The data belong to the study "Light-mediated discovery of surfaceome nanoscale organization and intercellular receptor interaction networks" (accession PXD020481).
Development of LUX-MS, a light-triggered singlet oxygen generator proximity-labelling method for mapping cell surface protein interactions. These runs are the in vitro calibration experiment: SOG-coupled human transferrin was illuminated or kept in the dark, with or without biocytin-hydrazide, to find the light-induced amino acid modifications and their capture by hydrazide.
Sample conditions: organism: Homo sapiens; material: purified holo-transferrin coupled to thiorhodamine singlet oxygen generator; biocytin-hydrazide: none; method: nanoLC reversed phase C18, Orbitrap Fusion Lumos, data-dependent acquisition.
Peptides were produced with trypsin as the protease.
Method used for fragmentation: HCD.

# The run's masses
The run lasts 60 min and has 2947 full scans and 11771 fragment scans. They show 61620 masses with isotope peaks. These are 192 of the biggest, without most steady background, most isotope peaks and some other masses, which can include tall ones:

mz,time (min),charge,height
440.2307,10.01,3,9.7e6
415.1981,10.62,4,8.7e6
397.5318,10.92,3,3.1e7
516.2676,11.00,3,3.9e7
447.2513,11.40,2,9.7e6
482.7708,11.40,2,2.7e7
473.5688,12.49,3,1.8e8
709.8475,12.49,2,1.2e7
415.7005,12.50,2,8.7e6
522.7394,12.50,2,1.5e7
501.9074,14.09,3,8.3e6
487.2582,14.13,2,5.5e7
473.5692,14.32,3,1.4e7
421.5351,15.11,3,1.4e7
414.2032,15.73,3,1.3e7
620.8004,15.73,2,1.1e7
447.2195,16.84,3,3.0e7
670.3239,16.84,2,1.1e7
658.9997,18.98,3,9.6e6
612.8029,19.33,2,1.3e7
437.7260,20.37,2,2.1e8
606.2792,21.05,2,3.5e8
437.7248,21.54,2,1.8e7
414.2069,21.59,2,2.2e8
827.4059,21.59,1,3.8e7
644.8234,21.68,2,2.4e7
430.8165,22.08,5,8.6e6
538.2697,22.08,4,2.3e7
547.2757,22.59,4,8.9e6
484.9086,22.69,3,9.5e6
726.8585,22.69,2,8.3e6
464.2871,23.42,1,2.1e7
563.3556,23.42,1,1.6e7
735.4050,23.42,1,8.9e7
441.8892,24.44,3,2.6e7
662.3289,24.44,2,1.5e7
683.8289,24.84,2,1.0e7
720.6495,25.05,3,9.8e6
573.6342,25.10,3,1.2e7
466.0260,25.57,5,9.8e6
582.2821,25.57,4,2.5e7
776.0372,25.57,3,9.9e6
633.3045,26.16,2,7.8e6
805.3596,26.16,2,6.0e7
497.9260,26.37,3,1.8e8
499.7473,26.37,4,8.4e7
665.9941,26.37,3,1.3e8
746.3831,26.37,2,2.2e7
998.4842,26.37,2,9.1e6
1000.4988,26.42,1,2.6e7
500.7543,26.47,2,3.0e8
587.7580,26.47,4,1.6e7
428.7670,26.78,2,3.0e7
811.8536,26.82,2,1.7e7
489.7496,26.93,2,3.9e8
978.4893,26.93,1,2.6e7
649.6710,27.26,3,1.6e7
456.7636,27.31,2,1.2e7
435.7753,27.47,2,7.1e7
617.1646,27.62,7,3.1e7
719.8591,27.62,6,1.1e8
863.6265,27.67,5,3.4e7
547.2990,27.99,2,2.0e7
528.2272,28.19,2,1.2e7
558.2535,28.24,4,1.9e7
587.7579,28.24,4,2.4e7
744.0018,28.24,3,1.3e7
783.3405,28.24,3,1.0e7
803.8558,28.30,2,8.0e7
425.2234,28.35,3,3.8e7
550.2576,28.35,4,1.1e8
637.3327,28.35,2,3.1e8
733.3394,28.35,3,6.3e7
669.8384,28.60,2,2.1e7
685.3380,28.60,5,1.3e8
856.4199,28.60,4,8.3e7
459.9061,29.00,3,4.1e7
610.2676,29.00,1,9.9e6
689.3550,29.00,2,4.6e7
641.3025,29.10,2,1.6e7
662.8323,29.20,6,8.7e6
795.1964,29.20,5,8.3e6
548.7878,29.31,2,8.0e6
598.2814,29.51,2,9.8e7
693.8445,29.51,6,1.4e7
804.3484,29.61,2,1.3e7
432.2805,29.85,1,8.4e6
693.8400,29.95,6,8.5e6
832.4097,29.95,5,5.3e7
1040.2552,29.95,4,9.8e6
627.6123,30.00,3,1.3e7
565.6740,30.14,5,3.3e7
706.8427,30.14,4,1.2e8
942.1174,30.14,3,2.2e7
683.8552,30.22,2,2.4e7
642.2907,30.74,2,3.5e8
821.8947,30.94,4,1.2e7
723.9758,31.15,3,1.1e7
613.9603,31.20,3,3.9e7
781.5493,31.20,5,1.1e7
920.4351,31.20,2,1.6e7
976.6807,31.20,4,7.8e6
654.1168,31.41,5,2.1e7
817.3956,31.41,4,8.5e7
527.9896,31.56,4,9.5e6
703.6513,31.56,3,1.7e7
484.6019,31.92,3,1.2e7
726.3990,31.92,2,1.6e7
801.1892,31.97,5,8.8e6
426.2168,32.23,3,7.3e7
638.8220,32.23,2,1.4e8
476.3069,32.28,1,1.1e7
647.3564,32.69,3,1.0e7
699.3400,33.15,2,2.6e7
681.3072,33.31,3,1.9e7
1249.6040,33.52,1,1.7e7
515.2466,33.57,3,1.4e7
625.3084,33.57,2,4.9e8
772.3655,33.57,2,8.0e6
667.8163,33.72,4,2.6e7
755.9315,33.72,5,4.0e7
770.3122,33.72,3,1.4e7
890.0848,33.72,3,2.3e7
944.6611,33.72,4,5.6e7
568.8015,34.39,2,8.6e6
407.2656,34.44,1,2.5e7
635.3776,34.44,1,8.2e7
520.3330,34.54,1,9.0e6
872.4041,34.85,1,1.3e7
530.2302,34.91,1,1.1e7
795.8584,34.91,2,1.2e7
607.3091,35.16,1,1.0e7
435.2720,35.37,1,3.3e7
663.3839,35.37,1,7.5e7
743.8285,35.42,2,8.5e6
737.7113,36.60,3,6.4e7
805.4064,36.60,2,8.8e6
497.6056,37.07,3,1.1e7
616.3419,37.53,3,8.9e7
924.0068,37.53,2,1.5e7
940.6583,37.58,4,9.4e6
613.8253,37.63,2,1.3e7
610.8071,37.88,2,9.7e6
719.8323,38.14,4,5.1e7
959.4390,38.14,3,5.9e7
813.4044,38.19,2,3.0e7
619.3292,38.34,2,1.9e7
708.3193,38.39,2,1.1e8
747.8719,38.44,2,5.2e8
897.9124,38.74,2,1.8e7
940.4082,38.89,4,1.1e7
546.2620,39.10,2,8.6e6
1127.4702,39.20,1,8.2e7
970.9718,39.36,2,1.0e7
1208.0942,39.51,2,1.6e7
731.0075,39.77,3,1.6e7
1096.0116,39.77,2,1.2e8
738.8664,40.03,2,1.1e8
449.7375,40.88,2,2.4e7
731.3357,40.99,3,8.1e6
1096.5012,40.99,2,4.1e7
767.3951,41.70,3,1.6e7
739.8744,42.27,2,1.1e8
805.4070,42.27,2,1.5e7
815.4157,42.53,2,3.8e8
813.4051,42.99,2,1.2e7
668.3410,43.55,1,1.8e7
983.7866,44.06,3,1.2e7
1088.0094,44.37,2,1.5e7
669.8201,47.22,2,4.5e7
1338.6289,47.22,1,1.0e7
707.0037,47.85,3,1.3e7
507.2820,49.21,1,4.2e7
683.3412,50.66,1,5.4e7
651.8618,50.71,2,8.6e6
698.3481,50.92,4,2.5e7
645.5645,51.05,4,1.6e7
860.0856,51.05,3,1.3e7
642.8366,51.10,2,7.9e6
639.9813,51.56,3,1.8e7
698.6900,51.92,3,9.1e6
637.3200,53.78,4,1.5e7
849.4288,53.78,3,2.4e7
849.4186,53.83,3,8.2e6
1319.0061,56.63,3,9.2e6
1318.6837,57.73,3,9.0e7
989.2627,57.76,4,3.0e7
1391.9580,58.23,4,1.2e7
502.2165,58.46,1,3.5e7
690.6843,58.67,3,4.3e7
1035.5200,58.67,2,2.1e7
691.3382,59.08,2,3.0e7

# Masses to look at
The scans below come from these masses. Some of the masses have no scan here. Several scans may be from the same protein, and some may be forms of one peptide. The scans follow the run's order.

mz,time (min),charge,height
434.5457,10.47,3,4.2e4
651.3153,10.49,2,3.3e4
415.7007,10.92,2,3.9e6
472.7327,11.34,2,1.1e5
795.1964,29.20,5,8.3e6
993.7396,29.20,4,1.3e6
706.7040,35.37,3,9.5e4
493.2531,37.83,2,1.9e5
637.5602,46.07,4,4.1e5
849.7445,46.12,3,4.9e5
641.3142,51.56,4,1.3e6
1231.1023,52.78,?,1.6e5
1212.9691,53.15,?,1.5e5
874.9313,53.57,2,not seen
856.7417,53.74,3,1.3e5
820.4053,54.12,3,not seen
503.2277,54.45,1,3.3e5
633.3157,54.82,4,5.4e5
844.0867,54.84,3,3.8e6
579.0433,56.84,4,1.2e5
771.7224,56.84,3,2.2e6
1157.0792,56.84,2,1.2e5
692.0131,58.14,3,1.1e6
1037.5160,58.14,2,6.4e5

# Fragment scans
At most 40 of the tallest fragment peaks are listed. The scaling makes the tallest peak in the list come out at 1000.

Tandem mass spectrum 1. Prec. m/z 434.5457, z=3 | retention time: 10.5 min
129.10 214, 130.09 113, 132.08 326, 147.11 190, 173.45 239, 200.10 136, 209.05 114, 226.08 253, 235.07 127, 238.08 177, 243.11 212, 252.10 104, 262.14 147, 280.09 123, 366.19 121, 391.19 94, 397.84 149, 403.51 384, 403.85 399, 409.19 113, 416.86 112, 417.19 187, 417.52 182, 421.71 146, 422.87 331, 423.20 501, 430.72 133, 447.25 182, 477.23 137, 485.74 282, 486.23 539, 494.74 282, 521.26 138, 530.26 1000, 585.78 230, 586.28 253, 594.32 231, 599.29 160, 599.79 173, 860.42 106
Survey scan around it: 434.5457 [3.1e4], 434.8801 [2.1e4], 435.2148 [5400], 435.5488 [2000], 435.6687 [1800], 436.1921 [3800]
Shortlist:
1. NQAQEHFGKDK | 0.99
Protein: Serotransferrin (TF, P02787)
Peak labels: 147.11 [y1], 262.14 [y2], 447.25 [y4], 594.32 [y5], 366.19 [y6++], 860.42 [y7], 430.72 [y7++], 494.74 [y8++], 530.26 [y9++], 243.11 [b2], 129.10 [y1-H2O], 130.09 [y1-NH3], 421.71 [y7-H2O++], 485.74 [y8-H2O++], 486.23 [y8-NH3++], 521.26 [y9-H2O++], 585.78 [y10-NH3++], 226.08 [b2-NH3], 200.10 [int(QA)], 586.28 [y10-NH3++ 13C]

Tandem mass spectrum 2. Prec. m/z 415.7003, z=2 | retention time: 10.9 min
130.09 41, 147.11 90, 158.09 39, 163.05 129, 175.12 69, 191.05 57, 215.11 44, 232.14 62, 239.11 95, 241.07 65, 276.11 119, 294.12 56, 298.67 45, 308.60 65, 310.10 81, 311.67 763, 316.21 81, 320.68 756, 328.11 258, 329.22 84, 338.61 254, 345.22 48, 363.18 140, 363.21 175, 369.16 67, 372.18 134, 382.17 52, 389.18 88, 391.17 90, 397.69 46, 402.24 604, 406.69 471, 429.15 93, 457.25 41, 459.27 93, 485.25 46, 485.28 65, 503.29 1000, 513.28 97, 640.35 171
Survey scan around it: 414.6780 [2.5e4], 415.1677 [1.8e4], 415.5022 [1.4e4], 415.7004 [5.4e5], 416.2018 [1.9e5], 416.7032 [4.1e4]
Shortlist:
1. SCHTGLGR | 0.99
Protein: Serotransferrin (TF, P02787) (or a close relative)
Peak labels: 175.12 [y1], 232.14 [y2], 345.22 [y3], 402.24 [y4], 503.29 [y5], 640.35 [y6], 320.68 [y6++], 372.18 [y7++], 191.05 [b2], 328.11 [b3], 429.15 [b4], 158.09 [y1-NH3], 215.11 [y2-NH3], 485.28 [y5-H2O], 311.67 [y6-H2O++], 363.18 [y7-H2O++], 310.10 [b3-H2O], 163.05 [a2], 406.69 [parent-H2O++], 239.11 [int(HT)], 241.07 [int(CH)]

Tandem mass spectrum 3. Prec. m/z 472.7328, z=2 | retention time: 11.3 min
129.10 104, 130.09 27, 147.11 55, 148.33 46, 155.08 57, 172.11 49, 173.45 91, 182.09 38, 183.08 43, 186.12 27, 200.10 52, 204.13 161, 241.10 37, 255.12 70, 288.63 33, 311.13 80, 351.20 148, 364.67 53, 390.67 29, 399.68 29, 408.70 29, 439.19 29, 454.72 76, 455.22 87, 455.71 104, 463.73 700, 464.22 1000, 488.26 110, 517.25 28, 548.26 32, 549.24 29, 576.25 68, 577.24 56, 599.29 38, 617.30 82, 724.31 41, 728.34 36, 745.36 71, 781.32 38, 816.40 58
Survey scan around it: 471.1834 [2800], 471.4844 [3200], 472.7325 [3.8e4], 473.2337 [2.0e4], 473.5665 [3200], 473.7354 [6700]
Shortlist:
1. QAQEHFGK | 0.99
Protein: Serotransferrin (TF, P02787)
Peak labels: 147.11 [y1], 204.13 [y2], 351.20 [y3], 488.26 [y4], 617.30 [y5], 745.36 [y6], 816.40 [y7], 408.70 [y7++], 200.10 [b2], 399.68 [b7++], 129.10 [y1-H2O], 130.09 [y1-NH3], 186.12 [y2-H2O], 599.29 [y5-H2O], 728.34 [y6-NH3], 364.67 [y6-NH3++], 182.09 [b2-H2O], 183.08 [b2-NH3], 311.13 [b3-NH3], 439.19 [b4-H2O], 576.25 [b5-H2O], 577.24 [b5-NH3], 288.63 [b5-H2O++], 724.31 [b6-NH3], 781.32 [b7-NH3], 390.67 [b7-H2O++], 172.11 [a2], 463.73 [parent-H2O++], 464.22 [parent-NH3++]

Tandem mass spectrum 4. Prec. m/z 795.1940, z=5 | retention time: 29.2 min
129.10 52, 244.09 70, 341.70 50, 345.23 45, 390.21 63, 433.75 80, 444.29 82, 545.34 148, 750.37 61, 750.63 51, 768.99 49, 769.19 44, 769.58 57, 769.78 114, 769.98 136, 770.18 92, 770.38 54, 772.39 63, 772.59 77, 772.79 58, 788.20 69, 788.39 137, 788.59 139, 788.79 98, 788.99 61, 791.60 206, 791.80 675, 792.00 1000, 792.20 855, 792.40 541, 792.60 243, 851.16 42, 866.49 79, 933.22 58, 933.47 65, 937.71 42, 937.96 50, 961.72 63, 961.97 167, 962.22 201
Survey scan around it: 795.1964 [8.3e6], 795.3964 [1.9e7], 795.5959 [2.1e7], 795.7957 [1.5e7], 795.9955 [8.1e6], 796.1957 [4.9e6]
Shortlist:
1. DQYELLCLDNTRKP(ox)VDEYKDCHLAQVPSHTVVAR | 0.20
2. DQYELLCLDNTRKPVDEYKDCH(ox)LAQVPSHTVVAR | 0.10
Same sequence; the site is what is uncertain.
Protein: Serotransferrin (TF, P02787), if the peptide is right
Peak labels (best match): 345.23 [y3], 444.29 [y4], 545.34 [y5], 341.70 [y6++], 866.49 [y8], 433.75 [y8++], 244.09 [b2], 791.60 [parent-H2O^5], 791.80 [parent-H2O^5 13C], 792.00 [parent-H2O^5 13C2], 792.20 [parent-H2O^5 13C3]

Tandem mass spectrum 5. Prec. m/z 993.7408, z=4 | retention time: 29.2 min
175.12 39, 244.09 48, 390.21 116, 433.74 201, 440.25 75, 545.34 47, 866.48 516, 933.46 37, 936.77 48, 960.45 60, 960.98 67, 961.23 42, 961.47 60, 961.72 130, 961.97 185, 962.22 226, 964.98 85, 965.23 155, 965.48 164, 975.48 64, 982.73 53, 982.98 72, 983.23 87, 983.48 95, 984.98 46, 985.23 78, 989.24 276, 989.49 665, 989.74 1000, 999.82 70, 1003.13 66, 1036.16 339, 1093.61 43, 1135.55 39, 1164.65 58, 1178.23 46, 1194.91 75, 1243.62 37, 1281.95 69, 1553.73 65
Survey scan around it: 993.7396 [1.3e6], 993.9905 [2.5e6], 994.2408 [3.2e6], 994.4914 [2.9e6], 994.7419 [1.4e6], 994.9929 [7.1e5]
Shortlist:
1. DQYELLCLDNTRKP(ox)VDEYKDCHLAQVPSHTVVAR | 0.25
2. DQYELLCLDNTRKPVDEYKDCH(ox)LAQVPSHTVVAR | 0.05
Same sequence; the site is what is uncertain.
Protein: Serotransferrin (TF, P02787), if the peptide is right
Peak labels (best match): 175.12 [y1], 545.34 [y5], 866.48 [y8], 433.74 [y8++], 1093.61 [y10], 1164.65 [y11], 1243.62 [y32+++], 964.98 [y33++++], 244.09 [b2], 960.45 [b16++], 936.77 [b23+++], 1003.13 [b25+++], 1553.73 [b26++], 1036.16 [b26+++], 989.24 [parent-H2O++++], 989.49 [parent-NH3++++], 965.23 [y33++++ 13C], 965.48 [y33++++ 13C2], 989.74 [parent-NH3++++ 13C]

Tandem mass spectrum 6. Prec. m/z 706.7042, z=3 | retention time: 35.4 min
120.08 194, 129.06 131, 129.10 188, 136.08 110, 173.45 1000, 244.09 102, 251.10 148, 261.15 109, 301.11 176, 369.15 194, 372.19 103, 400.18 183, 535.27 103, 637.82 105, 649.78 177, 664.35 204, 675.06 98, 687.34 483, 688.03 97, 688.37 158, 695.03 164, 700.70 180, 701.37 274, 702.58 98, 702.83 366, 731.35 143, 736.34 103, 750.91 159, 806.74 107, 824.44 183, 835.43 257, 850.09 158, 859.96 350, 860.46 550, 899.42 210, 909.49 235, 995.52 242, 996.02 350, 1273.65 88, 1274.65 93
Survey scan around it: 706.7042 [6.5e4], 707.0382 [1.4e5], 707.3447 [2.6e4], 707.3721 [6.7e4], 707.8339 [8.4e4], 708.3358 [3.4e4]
Shortlist:
1. GAGDVAFVKHSTIFENLANK | 0.99
Protein: Serotransferrin (TF, P02787)
Peak labels: 261.15 [y2], 835.43 [y7], 1273.65 [y11], 701.37 [y12++], 750.91 [y13++], 824.44 [y14++], 859.96 [y15++], 909.49 [y16++], 995.52 [y18++], 129.06 [b2], 301.11 [b4], 400.18 [b5], 535.27 [b11++], 129.10 [y1-H2O], 372.19 [a5], 700.70 [parent-H2O+++], 244.09 [int(AGD)], 120.08 [Imm-F], 860.46 [y15++ 13C], 996.02 [y18++ 13C], 1274.65 [y11 13C]

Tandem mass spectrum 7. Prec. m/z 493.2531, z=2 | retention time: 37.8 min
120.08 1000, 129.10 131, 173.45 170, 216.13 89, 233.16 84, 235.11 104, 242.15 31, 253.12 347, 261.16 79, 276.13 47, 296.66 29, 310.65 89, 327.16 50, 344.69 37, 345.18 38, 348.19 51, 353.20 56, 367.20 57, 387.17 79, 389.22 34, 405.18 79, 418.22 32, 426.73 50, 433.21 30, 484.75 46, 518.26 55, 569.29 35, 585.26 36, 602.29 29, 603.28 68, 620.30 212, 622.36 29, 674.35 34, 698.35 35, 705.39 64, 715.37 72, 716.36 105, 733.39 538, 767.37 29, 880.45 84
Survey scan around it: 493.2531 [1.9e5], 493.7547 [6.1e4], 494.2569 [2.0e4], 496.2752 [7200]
Shortlist:
1. SKEFQLFS | 0.98
Protein: Serotransferrin (TF, P02787) (or a close relative)
Peak labels: 253.12 [y2], 216.13 [b2], 345.18 [b3], 620.30 [b5], 310.65 [b5++], 733.39 [b6], 367.20 [b6++], 880.45 [b7], 235.11 [y2-H2O], 348.19 [y3-H2O], 327.16 [b3-H2O], 602.29 [b5-H2O], 603.28 [b5-NH3], 715.37 [b6-H2O], 716.36 [b6-NH3], 705.39 [a6], 233.16 [int(LF-CO)], 242.15 [int(QL)], 261.16 [int(LF)], 276.13 [int(FQ)], 387.17 [int(EFQ-H2O)], 389.22 [int(FQL)], 405.18 [int(EFQ)], 518.26 [int(EFQL)], 120.08 [Imm-F]

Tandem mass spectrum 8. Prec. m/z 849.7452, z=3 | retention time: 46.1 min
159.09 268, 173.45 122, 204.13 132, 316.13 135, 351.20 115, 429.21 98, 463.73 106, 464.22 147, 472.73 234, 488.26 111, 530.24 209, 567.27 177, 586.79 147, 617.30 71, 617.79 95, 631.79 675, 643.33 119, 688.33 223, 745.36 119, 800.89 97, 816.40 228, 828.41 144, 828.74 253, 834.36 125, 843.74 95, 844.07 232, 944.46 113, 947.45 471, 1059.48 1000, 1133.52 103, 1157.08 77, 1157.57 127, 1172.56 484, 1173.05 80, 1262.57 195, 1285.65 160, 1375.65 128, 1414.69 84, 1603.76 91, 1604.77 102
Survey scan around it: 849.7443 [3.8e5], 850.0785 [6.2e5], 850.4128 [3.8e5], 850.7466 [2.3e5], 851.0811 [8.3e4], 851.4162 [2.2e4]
Against scan 3, the neutral mass is about 1602.76 Da heavier. Recurring here: that scan's y2, y3, y4, y5, y6 and y7.
Shortlist:
1. SM(ox)GGKEDLIWELLN(deam)QAQEHFGK | 0.99
Protein: Serotransferrin (TF, P02787)
Peak labels: 204.13 [y2], 351.20 [y3], 488.26 [y4], 617.30 [y5], 745.36 [y6], 816.40 [y7], 944.46 [y8], 472.73 [y8++], 1059.48 [y9], 530.24 [y9++], 1172.56 [y10], 586.79 [y10++], 1285.65 [y11], 643.33 [y11++], 1414.69 [y12], 800.89 [y13++], 1157.08 [y20++], 834.36 [b8], 947.45 [b9], 1133.52 [b10], 567.27 [b10++], 1262.57 [b11], 631.79 [b11++], 1375.65 [b12], 688.33 [b12++], 1603.76 [b14], 463.73 [y8-H2O++], 464.22 [y8-NH3++], 828.41 [parent-CH4SO+++], 843.74 [parent-H2O+++], 844.07 [parent-NH3+++], 316.13 [int(WE)], 429.21 [int(IWE)], 159.09 [Imm-W], 828.74 [parent-CH4SO+++ 13C], 1157.57 [y20++ 13C], 1604.77 [b14 13C]

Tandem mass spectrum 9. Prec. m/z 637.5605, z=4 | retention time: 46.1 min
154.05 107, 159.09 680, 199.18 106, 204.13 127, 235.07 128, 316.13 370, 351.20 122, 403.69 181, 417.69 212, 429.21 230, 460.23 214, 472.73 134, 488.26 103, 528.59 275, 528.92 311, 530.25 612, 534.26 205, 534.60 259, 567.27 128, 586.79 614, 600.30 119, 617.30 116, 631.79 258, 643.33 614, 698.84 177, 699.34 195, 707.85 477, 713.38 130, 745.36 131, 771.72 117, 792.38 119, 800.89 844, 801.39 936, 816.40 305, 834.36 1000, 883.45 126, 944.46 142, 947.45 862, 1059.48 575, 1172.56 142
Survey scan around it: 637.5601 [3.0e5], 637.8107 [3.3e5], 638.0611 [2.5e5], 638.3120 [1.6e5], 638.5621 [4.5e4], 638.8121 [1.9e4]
The same neutral mass as scan 8, at another charge and at about the same time. The peaks in common include scan 8's y8, y8++, y9, y9++, y10, y10++, y11++ and y13++.
Shortlist:
1. SM(ox)GGKEDLIWELLN(deam)QAQEHFGK | 0.99
Protein: Serotransferrin (TF, P02787)
Peak labels: 204.13 [y2], 351.20 [y3], 488.26 [y4], 617.30 [y5], 745.36 [y6], 816.40 [y7], 944.46 [y8], 472.73 [y8++], 1059.48 [y9], 530.25 [y9++], 1172.56 [y10], 586.79 [y10++], 643.33 [y11++], 707.85 [y12++], 800.89 [y13++], 534.26 [y13+++], 771.72 [y20+++], 235.07 [b2], 834.36 [b8], 417.69 [b8++], 947.45 [b9], 567.27 [b10++], 631.79 [b11++], 698.84 [y12-H2O++], 792.38 [y13-NH3++], 883.45 [b9-CH4SO], 316.13 [int(WE)], 429.21 [int(IWE)], 159.09 [Imm-W], 534.60 [y13+++ 13C], 699.34 [y12-H2O++ 13C], 801.39 [y13++ 13C]

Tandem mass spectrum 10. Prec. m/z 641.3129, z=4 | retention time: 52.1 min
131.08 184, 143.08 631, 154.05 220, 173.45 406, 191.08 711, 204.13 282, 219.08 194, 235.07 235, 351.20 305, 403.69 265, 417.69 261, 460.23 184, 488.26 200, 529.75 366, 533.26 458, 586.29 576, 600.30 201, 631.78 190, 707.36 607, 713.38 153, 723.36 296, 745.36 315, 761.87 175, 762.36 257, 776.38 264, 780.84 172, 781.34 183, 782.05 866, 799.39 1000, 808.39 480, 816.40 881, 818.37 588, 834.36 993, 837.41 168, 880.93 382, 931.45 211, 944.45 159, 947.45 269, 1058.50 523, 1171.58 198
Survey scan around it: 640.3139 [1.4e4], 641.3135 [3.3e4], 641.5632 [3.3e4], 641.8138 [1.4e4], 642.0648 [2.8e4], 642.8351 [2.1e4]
Compared with scan 3, this peptide measures about 1617.77 Da heavier. The peaks in common include scan 3's y2, y3, y4, y6 and y7.
Shortlist:
1. SMGGKEDLIW(diox)ELLNQAQEHFGK | 0.90
Protein: Serotransferrin (TF, P02787)
Peak labels: 204.13 [y2], 351.20 [y3], 488.26 [y4], 745.36 [y6], 816.40 [y7], 944.45 [y8], 1058.50 [y9], 529.75 [y9++], 1171.58 [y10], 586.29 [y10++], 707.36 [y12++], 782.05 [y20+++], 219.08 [b2], 818.37 [b8], 931.45 [b9], 191.08 [a2]

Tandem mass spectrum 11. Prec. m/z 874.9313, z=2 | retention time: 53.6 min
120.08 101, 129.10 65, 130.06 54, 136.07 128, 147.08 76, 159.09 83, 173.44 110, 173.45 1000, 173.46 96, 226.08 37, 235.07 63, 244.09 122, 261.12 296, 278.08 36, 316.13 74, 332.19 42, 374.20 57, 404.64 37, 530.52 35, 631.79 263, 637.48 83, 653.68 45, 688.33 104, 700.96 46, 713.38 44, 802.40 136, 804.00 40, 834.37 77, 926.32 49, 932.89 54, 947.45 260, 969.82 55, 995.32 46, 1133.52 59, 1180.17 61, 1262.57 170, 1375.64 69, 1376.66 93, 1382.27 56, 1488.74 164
Relative to scan 9, this peptide measures about 798.36 Da lighter. The peaks in common include scan 9's b2, b8, b9 and b11++. Shifted by that mass: that scan's y9 to 261.12 (y2 here), y10 to 374.20 (y3 here).
Shortlist:
1. SM(ox)GGKEDLIWELLNQ | 0.99
Protein: Serotransferrin (TF, P02787)
Peak labels: 147.08 [y1], 261.12 [y2], 374.20 [y3], 802.40 [y6], 235.07 [b2], 834.37 [b8], 947.45 [b9], 1133.52 [b10], 1262.57 [b11], 631.79 [b11++], 1375.64 [b12], 688.33 [b12++], 1488.74 [b13], 244.09 [y2-NH3], 316.13 [int(WE)], 159.09 [Imm-W], 1376.66 [b12 13C]

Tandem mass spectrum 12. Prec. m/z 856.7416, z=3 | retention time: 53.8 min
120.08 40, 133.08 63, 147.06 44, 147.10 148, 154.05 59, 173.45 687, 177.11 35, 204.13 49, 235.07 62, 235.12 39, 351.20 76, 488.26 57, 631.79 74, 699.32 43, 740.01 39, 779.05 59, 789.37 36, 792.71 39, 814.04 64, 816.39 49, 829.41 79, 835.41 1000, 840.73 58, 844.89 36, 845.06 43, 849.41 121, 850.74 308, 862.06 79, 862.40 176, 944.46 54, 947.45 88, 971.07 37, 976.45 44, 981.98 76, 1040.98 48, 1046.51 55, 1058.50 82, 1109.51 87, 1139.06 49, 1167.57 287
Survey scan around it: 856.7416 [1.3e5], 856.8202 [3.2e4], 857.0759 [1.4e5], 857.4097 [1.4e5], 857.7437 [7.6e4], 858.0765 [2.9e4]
Against scan 8, this peptide measures about 20.99 Da heavier. Shared peaks include scan 8's b9, y2, y3, y4, y7 and y8. Moved by the same mass, divided by the ion's charge: that scan's y20++ to 1167.57.
Shortlist:
1. SM(ox)GGKEDLIWELLNQAQEHFGK + a sodium ion in place of a proton (+21.982 Da) (site open) | 0.90
Protein: Serotransferrin (TF, P02787)
Peak labels: 204.13 [y2], 351.20 [y3], 488.26 [y4], 816.39 [y7], 944.46 [y8], 1058.50 [y9], 981.98 [y16++], 1046.51 [y17++], 1139.06 [y19++], 1167.57 [y20++], 235.07 [b2], 947.45 [b9], 699.32 [b12++], 976.45 [b17++], 1040.98 [b18++], 1109.51 [b19++], 835.41 [parent-CH4SO+++], 850.74 [parent-H2O+++], 120.08 [Imm-F]

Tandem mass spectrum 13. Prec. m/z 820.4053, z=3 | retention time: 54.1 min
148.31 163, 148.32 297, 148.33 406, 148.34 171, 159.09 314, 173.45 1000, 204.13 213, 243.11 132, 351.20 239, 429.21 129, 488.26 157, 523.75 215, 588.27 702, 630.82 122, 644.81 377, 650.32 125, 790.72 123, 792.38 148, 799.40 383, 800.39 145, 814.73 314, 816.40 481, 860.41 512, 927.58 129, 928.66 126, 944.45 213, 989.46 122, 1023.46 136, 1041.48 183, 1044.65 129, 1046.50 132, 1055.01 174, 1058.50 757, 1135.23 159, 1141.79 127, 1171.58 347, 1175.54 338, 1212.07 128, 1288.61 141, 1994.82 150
Against scan 9, the neutral mass is about 88.02 Da lighter. The peaks in common include scan 9's y2, y3, y4, y7 and y8.
Shortlist:
1. M(ox)GGKEDLIWELLNQAQEHFGK | 0.99
Protein: Serotransferrin (TF, P02787)
Peak labels: 204.13 [y2], 351.20 [y3], 488.26 [y4], 816.40 [y7], 944.45 [y8], 1058.50 [y9], 1171.58 [y10], 800.39 [y13++], 860.41 [b8], 1046.50 [b9], 523.75 [b9++], 1175.54 [b10], 588.27 [b10++], 1288.61 [b11], 644.81 [b11++], 1055.01 [b18++], 1041.48 [y9-NH3], 814.73 [parent-NH3+++], 243.11 [int(NQ)], 429.21 [int(IWE)], 159.09 [Imm-W]

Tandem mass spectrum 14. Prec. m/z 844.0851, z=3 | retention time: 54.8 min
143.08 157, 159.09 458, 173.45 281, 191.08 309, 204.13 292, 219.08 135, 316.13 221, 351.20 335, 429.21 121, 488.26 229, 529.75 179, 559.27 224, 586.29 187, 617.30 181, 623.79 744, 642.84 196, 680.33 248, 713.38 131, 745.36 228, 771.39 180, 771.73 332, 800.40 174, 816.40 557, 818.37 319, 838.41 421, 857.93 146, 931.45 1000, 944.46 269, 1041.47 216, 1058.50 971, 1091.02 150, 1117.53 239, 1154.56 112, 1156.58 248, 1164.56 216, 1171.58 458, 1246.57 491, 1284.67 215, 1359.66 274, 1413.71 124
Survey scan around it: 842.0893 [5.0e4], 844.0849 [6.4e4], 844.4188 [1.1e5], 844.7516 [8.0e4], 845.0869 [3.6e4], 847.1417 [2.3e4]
Compared with scan 10, this peptide measures about 31.99 Da lighter. Shared peaks include that scan's y4, y6, y7, y8, y9, y9++, y10 and y10++. Moved by the same mass, divided by the ion's charge: scan 10's y20+++ to 771.39.
Shortlist:
1. SMGGKEDLIWELLNQAQEHFGK | 0.99
Protein: Serotransferrin (TF, P02787)
Peak labels: 204.13 [y2], 351.20 [y3], 488.26 [y4], 617.30 [y5], 745.36 [y6], 816.40 [y7], 944.46 [y8], 1058.50 [y9], 529.75 [y9++], 1171.58 [y10], 586.29 [y10++], 1284.67 [y11], 642.84 [y11++], 1413.71 [y12], 800.40 [y13++], 1156.58 [y20++], 771.39 [y20+++], 219.08 [b2], 818.37 [b8], 931.45 [b9], 1117.53 [b10], 559.27 [b10++], 1246.57 [b11], 623.79 [b11++], 1359.66 [b12], 680.33 [b12++], 857.93 [b15++], 1041.47 [y9-NH3], 1154.56 [y10-NH3], 191.08 [a2], 838.41 [parent-NH3+++], 316.13 [int(WE)], 429.21 [int(IWE)], 159.09 [Imm-W], 771.73 [y20+++ 13C]

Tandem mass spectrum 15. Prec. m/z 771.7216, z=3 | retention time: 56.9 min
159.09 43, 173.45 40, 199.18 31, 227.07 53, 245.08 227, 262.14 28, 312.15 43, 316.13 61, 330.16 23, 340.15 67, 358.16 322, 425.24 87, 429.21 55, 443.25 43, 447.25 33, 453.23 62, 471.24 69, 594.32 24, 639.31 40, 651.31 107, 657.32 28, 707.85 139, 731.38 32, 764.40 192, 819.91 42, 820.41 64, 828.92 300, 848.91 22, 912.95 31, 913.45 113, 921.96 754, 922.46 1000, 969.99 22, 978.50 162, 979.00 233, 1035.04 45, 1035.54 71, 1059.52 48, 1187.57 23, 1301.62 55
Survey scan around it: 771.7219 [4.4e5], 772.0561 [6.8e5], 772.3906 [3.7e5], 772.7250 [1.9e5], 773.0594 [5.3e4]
Against scan 1, the neutral mass is about 1011.53 Da heavier. Shared peaks include that scan's y2, y4 and y5.
Shortlist:
1. EDLIWELLNQAQEHFGKDK | 0.99
Protein: Serotransferrin (TF, P02787)
Peak labels: 262.14 [y2], 447.25 [y4], 594.32 [y5], 731.38 [y6], 1059.52 [y9], 1187.57 [y10], 1301.62 [y11], 651.31 [y11++], 707.85 [y12++], 764.40 [y13++], 828.92 [y14++], 921.96 [y15++], 978.50 [y16++], 1035.04 [y17++], 245.08 [b2], 358.16 [b3], 471.24 [b4], 657.32 [b5], 819.91 [y14-H2O++], 820.41 [y14-NH3++], 912.95 [y15-H2O++], 913.45 [y15-NH3++], 969.99 [y16-NH3++], 227.07 [b2-H2O], 340.15 [b3-H2O], 453.23 [b4-H2O], 639.31 [b5-H2O], 330.16 [a3], 443.25 [a4], 316.13 [int(WE)], 429.21 [int(IWE)], 159.09 [Imm-W], 922.46 [y15++ 13C], 979.00 [y16++ 13C], 1035.54 [y17++ 13C]

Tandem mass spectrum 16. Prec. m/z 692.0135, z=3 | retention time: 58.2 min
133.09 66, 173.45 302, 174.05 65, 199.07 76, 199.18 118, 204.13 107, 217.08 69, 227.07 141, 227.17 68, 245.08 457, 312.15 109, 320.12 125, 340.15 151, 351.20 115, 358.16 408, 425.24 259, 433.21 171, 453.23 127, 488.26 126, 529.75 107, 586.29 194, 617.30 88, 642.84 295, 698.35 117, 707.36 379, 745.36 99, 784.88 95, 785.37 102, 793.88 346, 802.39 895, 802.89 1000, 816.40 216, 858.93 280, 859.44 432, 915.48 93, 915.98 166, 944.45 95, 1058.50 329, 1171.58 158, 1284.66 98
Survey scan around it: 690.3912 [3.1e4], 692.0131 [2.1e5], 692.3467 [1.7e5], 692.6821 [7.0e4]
Compared with scan 15, this peptide measures about 239.12 Da lighter. The peaks in common include scan 15's b2 and b3. Moved by the same mass, divided by the ion's charge: that scan's y15++ to 802.39 (y13++ here), y16++ to 858.93 (y14++ here), y17++ to 915.48 (y15++ here).
Shortlist:
1. EDLIW(kyn)ELLNQAQEHFGK | 0.90
Protein: Serotransferrin (TF, P02787)
Peak labels: 204.13 [y2], 351.20 [y3], 488.26 [y4], 617.30 [y5], 745.36 [y6], 816.40 [y7], 944.45 [y8], 1058.50 [y9], 529.75 [y9++], 1171.58 [y10], 586.29 [y10++], 1284.66 [y11], 642.84 [y11++], 707.36 [y12++], 802.39 [y13++], 858.93 [y14++], 915.48 [y15++], 245.08 [b2], 358.16 [b3], 698.35 [y12-H2O++], 793.88 [y13-NH3++], 227.07 [b2-H2O], 340.15 [b3-H2O], 453.23 [b4-H2O], 217.08 [a2], 199.18 [int(LI-CO)], 227.17 [int(LI)], 320.12 [int(W(kyn)E)], 433.21 [int(IW(kyn)E)], 802.89 [y13++ 13C], 859.44 [y14++ 13C], 915.98 [y15++ 13C]

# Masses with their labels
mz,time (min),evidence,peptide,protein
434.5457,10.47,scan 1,NQAQEHFGKDK,TF
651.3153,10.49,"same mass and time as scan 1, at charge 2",NQAQEHFGKDK,TF
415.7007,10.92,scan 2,SCHTGLGR,TF (or a close relative)
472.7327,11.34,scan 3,QAQEHFGK,TF
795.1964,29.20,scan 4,DQYELLCLDNTRKP(ox)VDEYKDCHLAQVPSHTVVAR (only a guess),"TF, if the peptide is right"
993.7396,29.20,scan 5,DQYELLCLDNTRKP(ox)VDEYKDCHLAQVPSHTVVAR (only a guess),"TF, if the peptide is right"
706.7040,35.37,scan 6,GAGDVAFVKHSTIFENLANK,TF
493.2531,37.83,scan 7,SKEFQLFS,TF (or a close relative)
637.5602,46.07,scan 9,SM(ox)GGKEDLIWELLN(deam)QAQEHFGK,TF
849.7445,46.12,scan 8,SM(ox)GGKEDLIWELLN(deam)QAQEHFGK,TF
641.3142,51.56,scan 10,SMGGKEDLIW(diox)ELLNQAQEHFGK,TF
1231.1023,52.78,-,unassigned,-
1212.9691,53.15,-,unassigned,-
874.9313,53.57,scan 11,SM(ox)GGKEDLIWELLNQ,TF
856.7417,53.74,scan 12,SM(ox)GGKEDLIWELLNQAQEHFGK with a sodium ion in place of a proton (+21.982 Da); the site is not settled,TF
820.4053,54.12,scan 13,M(ox)GGKEDLIWELLNQAQEHFGK,TF
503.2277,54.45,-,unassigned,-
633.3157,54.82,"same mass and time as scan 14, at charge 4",SMGGKEDLIWELLNQAQEHFGK,TF
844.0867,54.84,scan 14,SMGGKEDLIWELLNQAQEHFGK,TF
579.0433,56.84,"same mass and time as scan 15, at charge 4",EDLIWELLNQAQEHFGKDK,TF
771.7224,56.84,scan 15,EDLIWELLNQAQEHFGKDK,TF
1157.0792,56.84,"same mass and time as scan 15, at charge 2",EDLIWELLNQAQEHFGKDK,TF
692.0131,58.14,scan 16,EDLIW(kyn)ELLNQAQEHFGK,TF
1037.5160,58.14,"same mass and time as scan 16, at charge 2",EDLIW(kyn)ELLNQAQEHFGK,TF

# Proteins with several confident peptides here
- Scans 1, 2, 3, 6, 7, 8, 9, 10, 11, 12, 13, 14, 15 and 16: 10 peptides of Serotransferrin (TF, P02787). These scans cover residues 136-143, 217-236 and 274-305 of its 698 residues. 2 of the peptides could also come from a close relative. Scans 4 and 5 may belong here too.